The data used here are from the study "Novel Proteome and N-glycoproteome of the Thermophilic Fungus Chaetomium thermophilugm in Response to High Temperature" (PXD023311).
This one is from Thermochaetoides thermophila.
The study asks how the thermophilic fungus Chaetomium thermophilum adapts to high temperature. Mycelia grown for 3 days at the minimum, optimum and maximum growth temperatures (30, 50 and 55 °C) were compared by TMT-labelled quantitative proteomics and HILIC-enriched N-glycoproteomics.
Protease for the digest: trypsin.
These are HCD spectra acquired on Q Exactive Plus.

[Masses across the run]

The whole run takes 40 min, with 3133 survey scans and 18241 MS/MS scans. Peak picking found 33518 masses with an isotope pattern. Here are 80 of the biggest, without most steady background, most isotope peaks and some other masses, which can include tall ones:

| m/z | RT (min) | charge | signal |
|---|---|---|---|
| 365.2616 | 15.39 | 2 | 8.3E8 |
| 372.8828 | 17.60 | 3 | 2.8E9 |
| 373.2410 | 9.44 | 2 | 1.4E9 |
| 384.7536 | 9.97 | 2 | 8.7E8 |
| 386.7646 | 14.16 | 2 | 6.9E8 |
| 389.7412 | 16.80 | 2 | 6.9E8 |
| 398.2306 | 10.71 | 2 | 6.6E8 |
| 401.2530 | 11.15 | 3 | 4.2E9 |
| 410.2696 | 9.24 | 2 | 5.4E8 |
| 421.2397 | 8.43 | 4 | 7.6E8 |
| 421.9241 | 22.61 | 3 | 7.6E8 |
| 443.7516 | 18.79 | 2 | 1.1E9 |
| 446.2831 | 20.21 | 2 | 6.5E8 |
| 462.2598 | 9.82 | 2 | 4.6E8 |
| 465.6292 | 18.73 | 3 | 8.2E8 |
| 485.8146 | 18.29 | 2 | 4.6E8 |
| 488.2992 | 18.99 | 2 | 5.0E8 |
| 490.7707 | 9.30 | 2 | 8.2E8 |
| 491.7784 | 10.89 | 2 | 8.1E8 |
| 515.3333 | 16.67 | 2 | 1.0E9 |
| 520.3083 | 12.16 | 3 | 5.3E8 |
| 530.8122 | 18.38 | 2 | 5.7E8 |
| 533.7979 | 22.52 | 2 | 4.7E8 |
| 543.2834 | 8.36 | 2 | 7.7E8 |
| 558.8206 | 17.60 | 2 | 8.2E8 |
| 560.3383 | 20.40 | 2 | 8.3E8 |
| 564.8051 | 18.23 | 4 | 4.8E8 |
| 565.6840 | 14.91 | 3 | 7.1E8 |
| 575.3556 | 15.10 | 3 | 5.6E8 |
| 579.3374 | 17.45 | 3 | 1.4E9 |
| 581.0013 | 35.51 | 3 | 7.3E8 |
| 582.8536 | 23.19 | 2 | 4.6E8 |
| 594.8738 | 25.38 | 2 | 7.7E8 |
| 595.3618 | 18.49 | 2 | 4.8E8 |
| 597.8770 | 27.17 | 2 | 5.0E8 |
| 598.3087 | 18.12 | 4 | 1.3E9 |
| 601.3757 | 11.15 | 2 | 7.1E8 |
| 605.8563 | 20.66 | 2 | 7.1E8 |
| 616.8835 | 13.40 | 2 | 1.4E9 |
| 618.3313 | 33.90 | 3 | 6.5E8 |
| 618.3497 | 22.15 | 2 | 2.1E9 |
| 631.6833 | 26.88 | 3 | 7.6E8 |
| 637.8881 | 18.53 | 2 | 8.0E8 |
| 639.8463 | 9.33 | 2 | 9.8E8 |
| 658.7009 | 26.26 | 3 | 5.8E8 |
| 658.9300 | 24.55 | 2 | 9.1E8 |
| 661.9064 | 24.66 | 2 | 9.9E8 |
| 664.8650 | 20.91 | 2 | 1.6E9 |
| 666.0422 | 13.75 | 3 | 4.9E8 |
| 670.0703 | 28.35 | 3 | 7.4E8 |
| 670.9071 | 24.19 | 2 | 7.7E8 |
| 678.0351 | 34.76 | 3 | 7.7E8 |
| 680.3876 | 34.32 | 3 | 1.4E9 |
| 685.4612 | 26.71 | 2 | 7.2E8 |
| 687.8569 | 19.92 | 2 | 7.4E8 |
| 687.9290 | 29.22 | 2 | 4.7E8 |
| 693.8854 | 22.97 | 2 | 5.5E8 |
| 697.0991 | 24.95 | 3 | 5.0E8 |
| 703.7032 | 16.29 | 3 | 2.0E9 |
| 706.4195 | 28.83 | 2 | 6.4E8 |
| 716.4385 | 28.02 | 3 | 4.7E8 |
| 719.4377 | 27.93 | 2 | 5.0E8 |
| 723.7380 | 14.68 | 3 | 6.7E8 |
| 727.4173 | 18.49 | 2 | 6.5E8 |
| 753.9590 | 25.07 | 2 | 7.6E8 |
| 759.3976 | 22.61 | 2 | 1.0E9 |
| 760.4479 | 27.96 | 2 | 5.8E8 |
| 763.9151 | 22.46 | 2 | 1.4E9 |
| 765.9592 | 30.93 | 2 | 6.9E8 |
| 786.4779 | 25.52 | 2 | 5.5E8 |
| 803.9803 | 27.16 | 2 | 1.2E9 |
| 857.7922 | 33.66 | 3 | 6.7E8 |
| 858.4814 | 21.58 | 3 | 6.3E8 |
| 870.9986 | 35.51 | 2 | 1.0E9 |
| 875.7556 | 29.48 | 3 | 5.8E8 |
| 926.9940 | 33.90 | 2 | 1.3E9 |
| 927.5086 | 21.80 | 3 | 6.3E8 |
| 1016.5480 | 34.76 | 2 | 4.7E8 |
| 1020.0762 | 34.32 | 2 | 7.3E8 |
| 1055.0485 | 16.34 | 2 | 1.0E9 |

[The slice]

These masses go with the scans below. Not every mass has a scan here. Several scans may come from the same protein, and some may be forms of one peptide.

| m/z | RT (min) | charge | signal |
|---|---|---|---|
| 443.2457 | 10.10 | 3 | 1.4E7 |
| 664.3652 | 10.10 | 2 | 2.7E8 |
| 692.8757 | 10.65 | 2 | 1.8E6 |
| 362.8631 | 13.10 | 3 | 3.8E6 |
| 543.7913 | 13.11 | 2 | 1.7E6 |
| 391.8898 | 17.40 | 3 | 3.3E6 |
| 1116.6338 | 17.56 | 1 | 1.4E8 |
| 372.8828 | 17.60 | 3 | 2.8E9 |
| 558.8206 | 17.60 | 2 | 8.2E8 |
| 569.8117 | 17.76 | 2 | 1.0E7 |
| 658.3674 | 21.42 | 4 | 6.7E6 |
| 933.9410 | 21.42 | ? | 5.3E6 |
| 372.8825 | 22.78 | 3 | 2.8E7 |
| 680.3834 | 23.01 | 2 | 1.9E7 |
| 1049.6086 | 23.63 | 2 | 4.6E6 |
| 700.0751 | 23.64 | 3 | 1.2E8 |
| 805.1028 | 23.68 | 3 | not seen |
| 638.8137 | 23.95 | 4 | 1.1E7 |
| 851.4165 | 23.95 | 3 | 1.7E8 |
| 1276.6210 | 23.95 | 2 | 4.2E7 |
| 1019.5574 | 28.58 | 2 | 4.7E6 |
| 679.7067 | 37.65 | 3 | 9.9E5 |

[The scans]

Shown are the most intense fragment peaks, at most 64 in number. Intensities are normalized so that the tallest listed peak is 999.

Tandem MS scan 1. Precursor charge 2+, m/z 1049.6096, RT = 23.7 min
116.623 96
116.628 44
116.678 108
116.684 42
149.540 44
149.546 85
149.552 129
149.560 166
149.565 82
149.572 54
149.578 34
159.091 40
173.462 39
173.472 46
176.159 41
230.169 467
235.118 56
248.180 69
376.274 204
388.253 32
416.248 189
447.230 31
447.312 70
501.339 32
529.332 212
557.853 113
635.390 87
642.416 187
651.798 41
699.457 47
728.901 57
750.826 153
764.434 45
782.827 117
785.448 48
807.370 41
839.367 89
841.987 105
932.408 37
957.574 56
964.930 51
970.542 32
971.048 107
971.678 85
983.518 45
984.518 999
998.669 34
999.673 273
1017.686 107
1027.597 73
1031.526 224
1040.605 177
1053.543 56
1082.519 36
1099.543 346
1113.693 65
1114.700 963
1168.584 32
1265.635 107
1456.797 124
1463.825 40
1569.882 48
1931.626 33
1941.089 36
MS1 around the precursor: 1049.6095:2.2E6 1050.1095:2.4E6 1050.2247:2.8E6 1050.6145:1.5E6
Fragment assignments: {"y1": 376.274, "y2": 447.312, "y4": 635.390, "y5": 764.434, "y7": 984.518, "y8": 1099.543, "y9": 1456.797, "y9++": 728.901, "y10": 1569.882, "y10++": 785.448, "y11++": 841.987, "b1": 416.248, "b2": 529.332, "b3": 642.416, "b4": 999.673, "b5": 1114.700, "b8": 1463.825, "y8-NH3": 1082.519, "a1": 388.253, "a2": 501.339, "a4": 971.678, "precursor-H2O++": 1040.605, "int. LIK[TMT6plex]N[Deamidated]": 699.457, "imm(W)": 159.091, "whole tag": 230.169}
Best match: [TMT6plex]-WLIK[TMT6plex]N[Deamidated]GYESTAK[TMT6plex]
Certainty: 0.99

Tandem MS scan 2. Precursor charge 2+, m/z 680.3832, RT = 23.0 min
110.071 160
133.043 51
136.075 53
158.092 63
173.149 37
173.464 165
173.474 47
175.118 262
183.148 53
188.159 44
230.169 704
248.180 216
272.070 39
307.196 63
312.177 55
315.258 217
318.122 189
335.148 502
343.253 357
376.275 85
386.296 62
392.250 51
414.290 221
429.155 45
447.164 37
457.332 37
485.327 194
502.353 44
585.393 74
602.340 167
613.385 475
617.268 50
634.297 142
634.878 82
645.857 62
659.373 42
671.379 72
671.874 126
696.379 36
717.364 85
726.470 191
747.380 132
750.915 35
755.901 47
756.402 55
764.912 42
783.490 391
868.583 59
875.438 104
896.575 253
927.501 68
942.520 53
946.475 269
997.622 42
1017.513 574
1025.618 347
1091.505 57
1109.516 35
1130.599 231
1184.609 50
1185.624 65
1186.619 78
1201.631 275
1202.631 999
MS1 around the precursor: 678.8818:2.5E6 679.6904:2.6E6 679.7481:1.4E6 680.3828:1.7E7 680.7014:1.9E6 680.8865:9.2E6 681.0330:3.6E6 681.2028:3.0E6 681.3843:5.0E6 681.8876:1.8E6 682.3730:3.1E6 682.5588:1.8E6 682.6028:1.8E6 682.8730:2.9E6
Fragment assignments: {"y1": 175.118, "y2": 335.148, "y5": 634.297, "y6": 747.380, "y7": 875.438, "y8": 946.475, "y9": 1017.513, "b1": 343.253, "b2": 414.290, "b3": 485.327, "b4": 613.385, "b5": 726.470, "b6": 783.490, "b7": 896.575, "b8": 1025.618, "y1-NH3": 158.092, "y2-NH3": 318.122, "y3-NH3": 447.164, "y5-NH3": 617.268, "a1": 315.258, "a2": 386.296, "a3": 457.332, "a4": 585.393, "a7": 868.583, "a8": 997.622, "precursor-H2O++": 671.379, "precursor-NH3++": 671.874, "imm(C(cam))": 133.043, "whole tag": 230.169}
Best match: [TMT6plex]-LAAQLGLEC[Carbamidomethyl]R
Certainty: 0.99

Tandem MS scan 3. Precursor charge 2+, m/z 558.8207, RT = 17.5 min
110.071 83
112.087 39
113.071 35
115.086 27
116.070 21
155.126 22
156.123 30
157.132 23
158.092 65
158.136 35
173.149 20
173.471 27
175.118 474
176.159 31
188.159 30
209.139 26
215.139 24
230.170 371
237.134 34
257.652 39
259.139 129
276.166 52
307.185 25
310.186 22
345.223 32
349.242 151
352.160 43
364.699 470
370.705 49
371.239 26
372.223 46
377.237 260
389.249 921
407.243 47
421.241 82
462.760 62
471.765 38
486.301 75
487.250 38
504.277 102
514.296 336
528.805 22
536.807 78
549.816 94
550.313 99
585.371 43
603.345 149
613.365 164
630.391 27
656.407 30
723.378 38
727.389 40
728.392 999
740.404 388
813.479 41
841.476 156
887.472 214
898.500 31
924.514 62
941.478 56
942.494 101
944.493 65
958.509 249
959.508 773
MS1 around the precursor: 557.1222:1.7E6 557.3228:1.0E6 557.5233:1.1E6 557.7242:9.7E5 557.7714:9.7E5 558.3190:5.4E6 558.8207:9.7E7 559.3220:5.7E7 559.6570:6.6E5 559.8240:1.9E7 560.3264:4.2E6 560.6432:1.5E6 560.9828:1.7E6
Fragment assignments: {"y1": 175.118, "y2": 276.166, "y3": 389.249, "y4": 504.277, "y5": 603.345, "y6": 740.404, "y6++": 370.705, "b1": 377.237, "b2": 514.296, "b3": 613.365, "b4": 728.392, "b4++": 364.699, "b5": 841.476, "b5++": 421.241, "b6++": 471.765, "y1-NH3": 158.092, "y2-NH3": 259.139, "y3-H2O": 371.239, "y3-NH3": 372.223, "y4-NH3": 487.250, "y6-NH3": 723.378, "b6-H2O": 924.514, "b6-H2O++": 462.760, "a1": 349.242, "a2": 486.301, "a3": 585.371, "a5": 813.479, "precursor-H2O++": 549.816, "precursor-NH3++": 550.313, "int. HV-CO": 209.139, "int. LT": 215.139, "int. HV": 237.134, "int. HVD": 352.160, "imm(H)": 110.071, "imm(R-NH3)": 112.087, "whole tag": 230.170}
Best match: [TMT6plex]-FHVDLTR
Certainty: 0.99

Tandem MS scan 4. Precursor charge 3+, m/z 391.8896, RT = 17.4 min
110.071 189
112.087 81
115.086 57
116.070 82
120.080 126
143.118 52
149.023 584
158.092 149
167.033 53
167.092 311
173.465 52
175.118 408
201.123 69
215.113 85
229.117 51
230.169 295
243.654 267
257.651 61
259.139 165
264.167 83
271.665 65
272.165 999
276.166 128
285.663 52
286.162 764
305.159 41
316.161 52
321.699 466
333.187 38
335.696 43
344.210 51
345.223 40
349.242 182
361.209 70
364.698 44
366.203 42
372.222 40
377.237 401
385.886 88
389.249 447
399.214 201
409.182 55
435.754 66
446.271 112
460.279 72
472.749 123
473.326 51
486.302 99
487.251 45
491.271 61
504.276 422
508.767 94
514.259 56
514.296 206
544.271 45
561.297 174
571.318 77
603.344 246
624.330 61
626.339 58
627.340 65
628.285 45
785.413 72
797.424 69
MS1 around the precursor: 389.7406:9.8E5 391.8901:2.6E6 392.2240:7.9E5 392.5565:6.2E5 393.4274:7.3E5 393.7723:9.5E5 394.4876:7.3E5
Relative to scan 3, the neutral mass is about 57.02 Da heavier. The peaks in common include scan 3's b1, y1, y2, y3, y4 and y5. Shifted by that mass, divided by the ion's charge: scan 3's b2 to 571.318, b4 to 785.413, y6 to 797.424, y6++ to 399.214.
Fragment assignments: {"y1": 175.118, "y2": 276.166, "y3": 389.249, "y4": 504.276, "y5": 603.344, "y6": 797.424, "y6++": 399.214, "b1": 377.237, "b2": 571.318, "b2++": 286.162, "b3++": 335.696, "b4": 785.413, "y1-NH3": 158.092, "y2-NH3": 259.139, "y3-NH3": 372.222, "y4-NH3": 487.251, "b6-H2O++": 491.271, "a1": 349.242, "precursor-H2O+++": 385.886, "int. DL-CO": 201.123, "int. DL": 229.117, "int. H[Carbamidomethyl]VD": 409.182, "imm(H)": 110.071, "imm(R-NH3)": 112.087, "imm(F)": 120.080, "whole tag": 230.169}
Best match: [TMT6plex]-FH[Carbamidomethyl]VDLTR
Certainty: 0.90

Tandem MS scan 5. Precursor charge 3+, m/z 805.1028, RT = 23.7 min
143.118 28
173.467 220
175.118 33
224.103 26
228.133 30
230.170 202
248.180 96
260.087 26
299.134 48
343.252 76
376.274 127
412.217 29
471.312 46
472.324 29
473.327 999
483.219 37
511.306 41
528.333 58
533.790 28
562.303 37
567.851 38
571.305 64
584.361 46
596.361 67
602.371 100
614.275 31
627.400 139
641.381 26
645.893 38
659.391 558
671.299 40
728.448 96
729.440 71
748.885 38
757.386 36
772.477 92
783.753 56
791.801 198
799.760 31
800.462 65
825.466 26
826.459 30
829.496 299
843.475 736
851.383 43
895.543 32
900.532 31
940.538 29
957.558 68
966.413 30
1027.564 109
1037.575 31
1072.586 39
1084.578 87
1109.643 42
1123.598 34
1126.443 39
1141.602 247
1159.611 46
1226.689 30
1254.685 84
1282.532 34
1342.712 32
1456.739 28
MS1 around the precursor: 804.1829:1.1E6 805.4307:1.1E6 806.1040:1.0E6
Fragment assignments: {"y1": 376.274, "y2": 473.327, "y3": 602.371, "y4": 659.391, "y5": 772.477, "y6": 829.496, "y7": 900.532, "y8": 957.558, "y9": 1072.586, "y10": 1159.611, "b1": 343.252, "b2": 471.312, "b3": 528.333, "b4": 627.400, "b5": 728.448, "b6": 843.475, "b8": 1027.564, "b9": 1084.578, "b10": 1141.602, "b11": 1254.685, "b13": 1456.739, "y3-H2O": 584.361, "y4-H2O": 641.381, "y10-H2O++": 571.305, "b3-NH3": 511.306, "b6-H2O": 825.466, "b10-H2O": 1123.598, "a11": 1226.689, "int. GGL": 228.133, "int. SDG": 260.087, "int. PSGG": 299.134, "int. PSGGL": 412.217, "whole tag": 230.170}
Best match: [TMT6plex]-LQGVTN[Deamidated]PSGGLSDGAGLGEPK[TMT6plex]
Certainty: 0.99

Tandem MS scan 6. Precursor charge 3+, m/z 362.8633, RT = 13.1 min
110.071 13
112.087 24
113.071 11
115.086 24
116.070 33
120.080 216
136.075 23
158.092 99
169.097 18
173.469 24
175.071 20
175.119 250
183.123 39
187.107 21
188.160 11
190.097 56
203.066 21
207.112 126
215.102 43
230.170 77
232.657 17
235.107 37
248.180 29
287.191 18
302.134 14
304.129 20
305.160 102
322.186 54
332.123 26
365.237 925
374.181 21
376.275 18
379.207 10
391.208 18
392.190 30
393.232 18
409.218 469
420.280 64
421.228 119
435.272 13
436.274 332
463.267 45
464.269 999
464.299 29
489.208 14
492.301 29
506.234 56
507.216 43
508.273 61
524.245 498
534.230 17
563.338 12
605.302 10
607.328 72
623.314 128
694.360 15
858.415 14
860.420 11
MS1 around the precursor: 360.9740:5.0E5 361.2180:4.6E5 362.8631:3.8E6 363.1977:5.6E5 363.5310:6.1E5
Fragment assignments: {"y1": 175.119, "y2": 322.186, "y3": 409.218, "y4": 524.245, "y5": 623.314, "b2": 464.269, "b3": 563.338, "y1-NH3": 158.092, "y2-NH3": 305.160, "y3-H2O": 391.208, "y3-NH3": 392.190, "y4-H2O": 506.234, "y4-NH3": 507.216, "y5-H2O": 605.302, "a2": 436.274, "int. DS-CO": 175.071, "int. VD-CO": 187.107, "int. DS": 203.066, "int. SF-CO": 207.112, "int. VD": 215.102, "int. SF": 235.107, "int. VDS": 302.134, "imm(R-NH3)": 112.087, "imm(F)": 120.080, "imm(Y)": 136.075, "whole tag": 230.170}
Best match: [TMT6plex]-AYVDSFR
Certainty: 0.95

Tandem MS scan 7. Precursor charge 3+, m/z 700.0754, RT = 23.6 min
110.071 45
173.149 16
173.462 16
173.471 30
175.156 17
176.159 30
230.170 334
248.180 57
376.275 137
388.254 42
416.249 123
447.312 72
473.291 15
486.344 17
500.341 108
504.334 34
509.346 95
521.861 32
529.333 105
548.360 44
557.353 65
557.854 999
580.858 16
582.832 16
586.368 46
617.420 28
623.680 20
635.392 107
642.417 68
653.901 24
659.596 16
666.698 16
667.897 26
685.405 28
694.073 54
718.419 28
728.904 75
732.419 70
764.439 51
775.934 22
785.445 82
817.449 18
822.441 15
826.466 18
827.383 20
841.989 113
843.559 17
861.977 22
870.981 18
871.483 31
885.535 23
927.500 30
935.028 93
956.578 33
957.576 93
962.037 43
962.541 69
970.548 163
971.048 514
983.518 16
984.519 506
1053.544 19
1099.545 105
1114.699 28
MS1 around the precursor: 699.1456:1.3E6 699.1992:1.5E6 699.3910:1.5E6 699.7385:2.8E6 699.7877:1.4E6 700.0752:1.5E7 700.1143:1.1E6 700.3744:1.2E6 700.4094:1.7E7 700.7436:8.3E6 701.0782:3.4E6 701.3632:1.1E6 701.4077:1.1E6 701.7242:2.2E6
The same neutral mass as scan 1, at another charge and at about the same time. Recurring here: scan 1's y2, y4, y5, y7, y8, y9++, y10++ and y11++.
Fragment assignments: {"y1": 376.275, "y2": 447.312, "y3": 548.360, "y4": 635.392, "y5": 764.439, "y6": 927.500, "y7": 984.519, "y8": 1099.545, "y9++": 728.904, "y10++": 785.445, "y11++": 841.989, "b1": 416.249, "b2": 529.333, "b3": 642.417, "b4++": 500.341, "b5": 1114.699, "b5++": 557.854, "b6++": 586.368, "b7++": 667.897, "b8++": 732.419, "b9++": 775.934, "b11++": 861.977, "b10-H2O++": 817.449, "a1": 388.254, "precursor-H2O+++": 694.073, "int. K[TMT6plex]N[Deamidated]": 473.291, "whole tag": 230.170}
Best match: [TMT6plex]-WLIK[TMT6plex]N[Deamidated]GYESTAK[TMT6plex]
Certainty: 0.99

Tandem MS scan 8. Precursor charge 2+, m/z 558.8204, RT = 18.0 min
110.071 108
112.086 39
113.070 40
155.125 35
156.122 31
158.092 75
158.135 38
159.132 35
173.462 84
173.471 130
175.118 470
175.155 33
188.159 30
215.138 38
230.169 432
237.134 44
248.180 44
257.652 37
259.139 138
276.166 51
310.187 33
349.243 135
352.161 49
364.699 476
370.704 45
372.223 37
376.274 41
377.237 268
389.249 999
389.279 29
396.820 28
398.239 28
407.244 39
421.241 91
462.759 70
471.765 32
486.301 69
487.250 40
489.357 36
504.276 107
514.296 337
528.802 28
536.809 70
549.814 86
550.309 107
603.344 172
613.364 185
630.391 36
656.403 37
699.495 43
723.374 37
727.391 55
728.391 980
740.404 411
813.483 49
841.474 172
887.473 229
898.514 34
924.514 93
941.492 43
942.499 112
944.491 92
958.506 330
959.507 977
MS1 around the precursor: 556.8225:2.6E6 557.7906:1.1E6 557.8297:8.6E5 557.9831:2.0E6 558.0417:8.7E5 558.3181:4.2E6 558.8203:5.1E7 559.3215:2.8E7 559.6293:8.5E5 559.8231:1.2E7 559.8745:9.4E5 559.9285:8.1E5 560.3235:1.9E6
The same precursor as scan 3. Recurring here: scan 3's b6++, y1, y2, y3, y4, y5, y6 and y6++.
Fragment assignments: {"y1": 175.118, "y2": 276.166, "y3": 389.249, "y4": 504.276, "y5": 603.344, "y6": 740.404, "y6++": 370.704, "b1": 377.237, "b2": 514.296, "b3": 613.364, "b4": 728.391, "b4++": 364.699, "b5": 841.474, "b5++": 421.241, "b6++": 471.765, "y1-NH3": 158.092, "y2-NH3": 259.139, "y3-NH3": 372.223, "y4-NH3": 487.250, "y6-NH3": 723.374, "b6-H2O": 924.514, "b6-H2O++": 462.759, "a1": 349.243, "a2": 486.301, "a5": 813.483, "precursor-H2O++": 549.814, "precursor-NH3++": 550.309, "int. LT": 215.138, "int. HV": 237.134, "int. HVD": 352.161, "imm(H)": 110.071, "imm(R-NH3)": 112.086, "whole tag": 230.169}
Best match: [TMT6plex]-FHVDLTR
Certainty: 0.99

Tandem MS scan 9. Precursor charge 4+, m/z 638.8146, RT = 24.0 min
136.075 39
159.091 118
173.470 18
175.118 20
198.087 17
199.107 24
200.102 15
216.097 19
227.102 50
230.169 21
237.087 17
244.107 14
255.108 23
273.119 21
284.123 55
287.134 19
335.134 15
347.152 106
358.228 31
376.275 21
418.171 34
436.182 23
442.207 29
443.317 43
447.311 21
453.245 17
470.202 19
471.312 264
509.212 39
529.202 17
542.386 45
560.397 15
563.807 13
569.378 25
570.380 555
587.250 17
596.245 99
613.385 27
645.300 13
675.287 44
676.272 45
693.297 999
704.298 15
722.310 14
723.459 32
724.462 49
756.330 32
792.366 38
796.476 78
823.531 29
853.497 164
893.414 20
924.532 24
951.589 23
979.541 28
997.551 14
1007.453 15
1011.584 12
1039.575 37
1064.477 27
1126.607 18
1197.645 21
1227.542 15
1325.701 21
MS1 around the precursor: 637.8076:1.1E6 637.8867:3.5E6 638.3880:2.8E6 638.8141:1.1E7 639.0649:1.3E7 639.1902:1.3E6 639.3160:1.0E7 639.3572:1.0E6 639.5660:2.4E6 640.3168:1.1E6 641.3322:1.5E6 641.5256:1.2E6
Fragment assignments: {"y1": 175.118, "y4": 509.212, "y4++": 255.108, "y5": 596.245, "y6": 693.297, "y6++": 347.152, "y7": 792.366, "y8": 893.414, "y9": 1007.453, "y10": 1064.477, "y11": 1227.542, "b2": 358.228, "b3": 471.312, "b4": 570.380, "b6": 796.476, "b7": 853.497, "b8": 1039.575, "b9": 1126.607, "b10": 1197.645, "b11": 1325.701, "y6-H2O": 675.287, "y6-NH3": 676.272, "a3": 443.317, "a4": 542.386, "a8": 1011.584, "int. NT-H2O": 198.087, "int. PE-CO": 199.107, "int. AQ": 200.102, "int. NT": 216.097, "int. PE": 227.102, "int. GW": 244.107, "int. GNT": 273.119, "int. PEG": 284.123, "int. SAQ": 287.134, "int. YGN": 335.134, "int. YGNT": 436.182, "int. PEGW": 470.202, "imm(Y)": 136.075, "imm(W)": 159.091, "whole tag": 230.169}
Best match: [TMT6plex]-AGIVPEGWSAQYGNTVPSSC[Carbamidomethyl]SR
Certainty: 0.99

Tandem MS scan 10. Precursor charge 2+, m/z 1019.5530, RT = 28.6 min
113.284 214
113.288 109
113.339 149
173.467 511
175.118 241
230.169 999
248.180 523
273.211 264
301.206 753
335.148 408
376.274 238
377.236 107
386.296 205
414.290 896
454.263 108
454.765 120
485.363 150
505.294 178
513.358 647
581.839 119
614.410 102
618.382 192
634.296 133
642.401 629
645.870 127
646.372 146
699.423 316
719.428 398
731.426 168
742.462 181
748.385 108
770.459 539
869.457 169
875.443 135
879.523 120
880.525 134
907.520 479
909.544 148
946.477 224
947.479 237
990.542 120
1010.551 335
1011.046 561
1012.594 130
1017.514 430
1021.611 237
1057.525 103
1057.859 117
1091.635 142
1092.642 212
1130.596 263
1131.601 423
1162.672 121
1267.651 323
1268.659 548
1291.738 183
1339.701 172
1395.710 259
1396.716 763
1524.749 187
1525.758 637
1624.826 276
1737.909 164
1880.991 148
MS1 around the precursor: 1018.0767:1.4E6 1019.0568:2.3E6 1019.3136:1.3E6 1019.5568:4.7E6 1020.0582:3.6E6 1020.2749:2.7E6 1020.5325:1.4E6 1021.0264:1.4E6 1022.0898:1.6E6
Fragment assignments: {"y1": 175.118, "y2": 335.148, "y5": 634.296, "y7": 875.443, "y8": 946.477, "y9": 1017.514, "y10": 1130.596, "y11": 1267.651, "y13": 1395.710, "y14": 1524.749, "b1": 301.206, "b2": 414.290, "b3": 513.358, "b4": 642.401, "b5": 699.423, "b6": 770.459, "b7": 907.520, "b9": 1091.635, "b10": 1162.672, "b10++": 581.839, "b11++": 645.870, "a1": 273.211, "a2": 386.296, "a3": 485.363, "a4": 614.410, "a6": 742.462, "a7": 879.523, "precursor-NH3++": 1010.551, "whole tag": 230.169, "b11++ iso1": 646.372, "a7 iso1": 880.525, "y8 iso1": 947.479, "precursor-NH3++ iso1": 1011.046, "b9 iso1": 1092.642, "y10 iso1": 1131.601, "y11 iso1": 1268.659, "y13 iso1": 1396.716, "y14 iso1": 1525.758}
Best match: [TMT6plex]-ALVEGAHLAAQLGLEC[Carbamidomethyl]R via the M+1 peak
Certainty: 0.90

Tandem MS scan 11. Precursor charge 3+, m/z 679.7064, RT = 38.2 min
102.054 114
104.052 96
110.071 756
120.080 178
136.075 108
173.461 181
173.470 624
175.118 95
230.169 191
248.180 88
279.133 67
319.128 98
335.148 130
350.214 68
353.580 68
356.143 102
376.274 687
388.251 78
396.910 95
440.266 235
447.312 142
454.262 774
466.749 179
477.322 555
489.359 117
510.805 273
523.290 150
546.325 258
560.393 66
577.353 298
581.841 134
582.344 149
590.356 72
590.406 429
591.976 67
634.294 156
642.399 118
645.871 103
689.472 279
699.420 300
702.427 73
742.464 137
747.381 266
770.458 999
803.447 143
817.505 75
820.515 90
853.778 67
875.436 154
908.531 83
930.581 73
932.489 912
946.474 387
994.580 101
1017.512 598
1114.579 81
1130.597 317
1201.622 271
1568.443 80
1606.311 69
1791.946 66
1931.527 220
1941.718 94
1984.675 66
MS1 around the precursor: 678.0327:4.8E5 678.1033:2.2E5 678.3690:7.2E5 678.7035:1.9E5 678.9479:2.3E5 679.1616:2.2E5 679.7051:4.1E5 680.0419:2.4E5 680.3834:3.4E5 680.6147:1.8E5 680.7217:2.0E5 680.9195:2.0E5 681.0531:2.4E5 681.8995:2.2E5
Against scan 2, this peptide measures about 677.35 Da heavier. Recurring here: that scan's y1, y2, y5, y6, y7, y8 and y9.
Fragment assignments: {"y1": 175.118, "y2": 335.148, "y5": 634.294, "y6": 747.381, "y7": 875.436, "y8": 946.474, "y9": 1017.512, "y10": 1130.597, "b4": 642.399, "b5": 699.420, "b6": 770.458, "b7++": 454.262, "b8++": 510.805, "b9++": 546.325, "b10++": 581.841, "b11++": 645.871, "a6": 742.464, "imm(E)": 102.054, "imm(H)": 110.071, "whole tag": 230.169, "b10++ iso1": 582.344}
Best match: [TMT6plex]-ALVEGAHLAAQLGLEC[Carbamidomethyl]R
Certainty: 0.99

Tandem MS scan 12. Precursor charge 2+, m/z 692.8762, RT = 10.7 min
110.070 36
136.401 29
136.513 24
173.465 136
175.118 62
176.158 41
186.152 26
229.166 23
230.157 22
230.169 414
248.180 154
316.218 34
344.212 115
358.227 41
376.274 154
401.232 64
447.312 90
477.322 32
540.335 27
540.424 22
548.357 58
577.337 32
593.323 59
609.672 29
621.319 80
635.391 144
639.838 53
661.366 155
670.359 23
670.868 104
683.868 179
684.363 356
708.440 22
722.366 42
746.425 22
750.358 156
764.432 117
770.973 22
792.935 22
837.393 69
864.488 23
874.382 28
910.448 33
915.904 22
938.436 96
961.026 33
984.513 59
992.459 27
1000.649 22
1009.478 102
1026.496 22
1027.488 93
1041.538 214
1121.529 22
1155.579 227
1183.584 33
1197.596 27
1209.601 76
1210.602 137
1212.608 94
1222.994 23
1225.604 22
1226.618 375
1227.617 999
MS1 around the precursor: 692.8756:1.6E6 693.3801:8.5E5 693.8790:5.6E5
Fragment assignments: none made
Best match: unknown

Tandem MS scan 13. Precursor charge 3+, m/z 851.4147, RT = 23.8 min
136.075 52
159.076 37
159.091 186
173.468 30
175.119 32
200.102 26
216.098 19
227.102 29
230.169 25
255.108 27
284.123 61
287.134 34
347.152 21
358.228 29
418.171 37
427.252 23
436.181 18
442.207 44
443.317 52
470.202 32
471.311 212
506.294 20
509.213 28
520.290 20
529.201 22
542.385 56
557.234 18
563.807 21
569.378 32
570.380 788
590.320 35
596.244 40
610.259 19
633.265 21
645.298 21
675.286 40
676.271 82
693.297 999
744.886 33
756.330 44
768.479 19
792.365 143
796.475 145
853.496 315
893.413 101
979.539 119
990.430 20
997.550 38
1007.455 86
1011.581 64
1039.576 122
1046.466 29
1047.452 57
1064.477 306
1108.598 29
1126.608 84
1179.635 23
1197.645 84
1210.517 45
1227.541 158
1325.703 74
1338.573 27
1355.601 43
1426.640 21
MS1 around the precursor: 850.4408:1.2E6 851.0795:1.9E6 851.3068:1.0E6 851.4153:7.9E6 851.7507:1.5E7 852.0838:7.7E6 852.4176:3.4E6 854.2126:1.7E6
The same neutral mass as scan 9, in a different charge state and at about the same time. The peaks in common include that scan's y5, y6, y6++, y7, y8, y9, y10 and y11.
Fragment assignments: {"y1": 175.119, "y4": 509.213, "y4++": 255.108, "y5": 596.244, "y6": 693.297, "y6++": 347.152, "y7": 792.365, "y8": 893.413, "y9": 1007.455, "y10": 1064.477, "y11": 1227.541, "y12": 1355.601, "y13": 1426.640, "b2": 358.228, "b3": 471.311, "b4": 570.380, "b6": 796.475, "b7": 853.496, "b8": 1039.576, "b9": 1126.608, "b10": 1197.645, "b11": 1325.703, "y6-H2O": 675.286, "y6-NH3": 676.271, "y9-NH3": 990.430, "y10-H2O": 1046.466, "y10-NH3": 1047.452, "y11-NH3": 1210.517, "y12-NH3": 1338.573, "b9-H2O": 1108.598, "b10-H2O": 1179.635, "a3": 443.317, "a4": 542.385, "a6": 768.479, "a8": 1011.581, "int. SA": 159.076, "int. AQ": 200.102, "int. NT": 216.098, "int. PE": 227.102, "int. PEG": 284.123, "int. SAQ": 287.134, "int. YGNT": 436.181, "int. PEGW": 470.202, "int. PEGWS": 557.234, "imm(Y)": 136.075, "imm(W)": 159.091, "whole tag": 230.169}
Best match: [TMT6plex]-AGIVPEGWSAQYGNTVPSSC[Carbamidomethyl]SR
Certainty: 0.99

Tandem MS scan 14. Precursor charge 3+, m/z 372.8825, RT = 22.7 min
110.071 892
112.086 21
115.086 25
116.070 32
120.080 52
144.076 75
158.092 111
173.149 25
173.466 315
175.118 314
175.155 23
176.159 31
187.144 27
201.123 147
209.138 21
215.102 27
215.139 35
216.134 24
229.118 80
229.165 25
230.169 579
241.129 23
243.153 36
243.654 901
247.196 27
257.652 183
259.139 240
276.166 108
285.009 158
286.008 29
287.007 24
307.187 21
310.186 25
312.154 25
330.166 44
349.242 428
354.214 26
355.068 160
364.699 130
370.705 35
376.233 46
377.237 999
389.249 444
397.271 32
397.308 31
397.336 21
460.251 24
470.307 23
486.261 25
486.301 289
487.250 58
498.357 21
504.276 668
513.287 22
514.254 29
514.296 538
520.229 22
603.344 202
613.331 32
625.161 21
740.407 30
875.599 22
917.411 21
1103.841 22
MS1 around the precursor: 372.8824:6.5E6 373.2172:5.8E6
Same neutral mass as scan 8, at another charge, but 5 min later. The peaks in common include scan 8's b4++, y1, y2, y3, y4, y5, y6 and y6++.
Fragment assignments: {"y1": 175.118, "y2": 276.166, "y3": 389.249, "y4": 504.276, "y5": 603.344, "y6": 740.407, "y6++": 370.705, "b1": 377.237, "b2": 514.296, "b2++": 257.652, "b3++": 307.187, "b4++": 364.699, "y1-NH3": 158.092, "y2-NH3": 259.139, "y4-H2O": 486.261, "y4-NH3": 487.250, "a1": 349.242, "a2": 486.301, "int. LT-CO": 187.144, "int. DL-CO": 201.123, "int. VD": 215.102, "int. LT": 215.139, "int. DL": 229.118, "int. DLT-H2O": 312.154, "int. DLT": 330.166, "imm(H)": 110.071, "imm(R-NH3)": 112.086, "imm(F)": 120.080, "whole tag": 230.169}
Best match: [TMT6plex]-FHVDLTR
Certainty: 0.99

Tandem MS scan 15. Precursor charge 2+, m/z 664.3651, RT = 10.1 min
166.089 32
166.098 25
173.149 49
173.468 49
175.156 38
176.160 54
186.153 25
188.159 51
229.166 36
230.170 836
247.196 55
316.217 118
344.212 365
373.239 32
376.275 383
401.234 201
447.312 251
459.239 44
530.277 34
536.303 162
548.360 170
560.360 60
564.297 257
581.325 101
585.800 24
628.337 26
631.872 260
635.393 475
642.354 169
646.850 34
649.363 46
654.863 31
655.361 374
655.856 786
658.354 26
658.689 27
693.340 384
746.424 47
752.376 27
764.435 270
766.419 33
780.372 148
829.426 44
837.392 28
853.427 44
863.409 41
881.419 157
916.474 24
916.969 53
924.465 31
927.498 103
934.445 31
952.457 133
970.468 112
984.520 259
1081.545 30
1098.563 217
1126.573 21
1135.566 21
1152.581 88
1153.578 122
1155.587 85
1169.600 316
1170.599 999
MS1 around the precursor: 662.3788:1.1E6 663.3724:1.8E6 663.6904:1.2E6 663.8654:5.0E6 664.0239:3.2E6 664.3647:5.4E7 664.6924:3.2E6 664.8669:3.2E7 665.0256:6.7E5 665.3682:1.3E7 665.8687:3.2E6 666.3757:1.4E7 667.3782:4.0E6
Relative to scan 7, the neutral mass is about 770.49 Da lighter. Shared peaks include that scan's y1, y2, y3, y4, y5, y6 and y7. Shifted by that mass: scan 7's b5 to 344.212 (b1 here).
Fragment assignments: {"y1": 376.275, "y2": 447.312, "y3": 548.360, "y4": 635.393, "y5": 764.435, "y6": 927.498, "y7": 984.520, "b1": 344.212, "b2": 401.234, "b3": 564.297, "b4": 693.340, "b5": 780.372, "b6": 881.419, "b7": 952.457, "y5-H2O": 746.424, "b6-H2O": 863.409, "b7-H2O": 934.445, "a1": 316.217, "a2": 373.239, "a3": 536.303, "a5": 752.376, "a6": 853.427, "a7": 924.465, "precursor-H2O++": 655.361, "precursor-NH3++": 655.856, "whole tag": 230.170}
Best match: [TMT6plex]-NGYESTAK[TMT6plex]
Certainty: 0.99

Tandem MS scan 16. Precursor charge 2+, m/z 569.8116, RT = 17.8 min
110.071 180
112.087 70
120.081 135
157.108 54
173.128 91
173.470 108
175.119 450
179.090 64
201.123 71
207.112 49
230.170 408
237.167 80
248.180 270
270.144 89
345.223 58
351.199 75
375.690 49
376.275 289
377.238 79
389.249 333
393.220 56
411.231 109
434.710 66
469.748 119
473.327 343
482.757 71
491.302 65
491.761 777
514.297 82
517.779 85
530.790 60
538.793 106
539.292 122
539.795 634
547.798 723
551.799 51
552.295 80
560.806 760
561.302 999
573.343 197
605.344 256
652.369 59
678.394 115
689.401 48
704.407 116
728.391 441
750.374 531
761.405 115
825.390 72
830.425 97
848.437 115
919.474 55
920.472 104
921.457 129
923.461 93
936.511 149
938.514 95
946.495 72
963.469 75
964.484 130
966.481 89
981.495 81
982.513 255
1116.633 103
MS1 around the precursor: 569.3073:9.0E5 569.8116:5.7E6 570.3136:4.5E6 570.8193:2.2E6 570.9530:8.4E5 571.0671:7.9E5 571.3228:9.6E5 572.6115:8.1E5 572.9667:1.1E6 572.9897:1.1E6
Compared with scan 3, the neutral mass is about 21.98 Da heavier. Recurring here: that scan's b1, b2, y1 and y3. Moved by the same mass, divided by the ion's charge: that scan's b4 to 750.374, b4++ to 375.690, b6++ to 482.757.
Fragment assignments: {"y1": 175.119, "y3": 389.249, "b1": 377.238, "b2": 514.297, "b4": 750.374, "b4++": 375.690, "b6++": 482.757, "y1-H2O": 157.108, "b6-H2O": 946.495, "precursor-H2O++": 560.806, "precursor-NH3++": 561.302, "imm(H)": 110.071, "imm(R-NH3)": 112.087, "imm(F)": 120.081, "whole tag": 230.170}
Best match: [TMT6plex]-FHVDLTR + a sodium ion in place of a proton (+21.982 Da) (site open)
Certainty: 0.85

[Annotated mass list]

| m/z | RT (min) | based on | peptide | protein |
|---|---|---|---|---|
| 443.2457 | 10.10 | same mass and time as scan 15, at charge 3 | [TMT6plex]-NGYESTAK[TMT6plex] | Glucoamylase (G0RZA2) |
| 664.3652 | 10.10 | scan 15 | [TMT6plex]-NGYESTAK[TMT6plex] | Glucoamylase (G0RZA2) |
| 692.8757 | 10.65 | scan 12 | unlabelled | - |
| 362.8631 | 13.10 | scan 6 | [TMT6plex]-AYVDSFR | Glucoamylase (G0RZA2) |
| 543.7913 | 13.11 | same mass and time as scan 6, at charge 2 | [TMT6plex]-AYVDSFR | Glucoamylase (G0RZA2) |
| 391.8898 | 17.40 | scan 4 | [TMT6plex]-FH[Carbamidomethyl]VDLTR | Glucoamylase (G0RZA2) |
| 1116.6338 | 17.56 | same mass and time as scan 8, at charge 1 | [TMT6plex]-FHVDLTR | Glucoamylase (G0RZA2) |
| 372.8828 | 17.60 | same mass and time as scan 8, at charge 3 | [TMT6plex]-FHVDLTR | Glucoamylase (G0RZA2) |
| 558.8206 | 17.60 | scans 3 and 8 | [TMT6plex]-FHVDLTR | Glucoamylase (G0RZA2) |
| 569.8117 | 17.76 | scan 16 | [TMT6plex]-FHVDLTR, carrying a sodium ion in place of a proton (+21.982 Da) at an undetermined site | Glucoamylase (G0RZA2) |
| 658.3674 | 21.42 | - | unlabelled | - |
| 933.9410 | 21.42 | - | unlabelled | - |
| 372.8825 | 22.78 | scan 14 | [TMT6plex]-FHVDLTR | Glucoamylase (G0RZA2) |
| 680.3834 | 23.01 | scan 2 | [TMT6plex]-LAAQLGLEC[Carbamidomethyl]R | Glucoamylase (G0RZA2) |
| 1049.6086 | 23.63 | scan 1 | [TMT6plex]-WLIK[TMT6plex]N[Deamidated]GYESTAK[TMT6plex] | Glucoamylase (G0RZA2) |
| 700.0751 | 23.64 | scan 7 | [TMT6plex]-WLIK[TMT6plex]N[Deamidated]GYESTAK[TMT6plex] | Glucoamylase (G0RZA2) |
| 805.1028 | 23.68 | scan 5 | [TMT6plex]-LQGVTN[Deamidated]PSGGLSDGAGLGEPK[TMT6plex] | Glucoamylase (G0RZA2) |
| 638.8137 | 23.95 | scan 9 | [TMT6plex]-AGIVPEGWSAQYGNTVPSSC[Carbamidomethyl]SR | Glucoamylase (G0RZA2) |
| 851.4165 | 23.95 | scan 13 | [TMT6plex]-AGIVPEGWSAQYGNTVPSSC[Carbamidomethyl]SR | Glucoamylase (G0RZA2) |
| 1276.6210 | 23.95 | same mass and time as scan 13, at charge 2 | [TMT6plex]-AGIVPEGWSAQYGNTVPSSC[Carbamidomethyl]SR | Glucoamylase (G0RZA2) |
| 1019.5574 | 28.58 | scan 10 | [TMT6plex]-ALVEGAHLAAQLGLEC[Carbamidomethyl]R via the M+1 peak | Glucoamylase (G0RZA2) |
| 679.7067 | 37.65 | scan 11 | [TMT6plex]-ALVEGAHLAAQLGLEC[Carbamidomethyl]R | Glucoamylase (G0RZA2) |

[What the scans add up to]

- Scans 1, 2, 3, 4, 5, 6, 7, 8, 9, 10, 11, 13, 14, 15 and 16: 8 peptides of Glucoamylase (CTHT_0002240, G0RZA2, Chaetomium thermophilum). These scans cover residues 155-182, 208-219, 262-278, 351-357 and 501-522 of its 667 residues.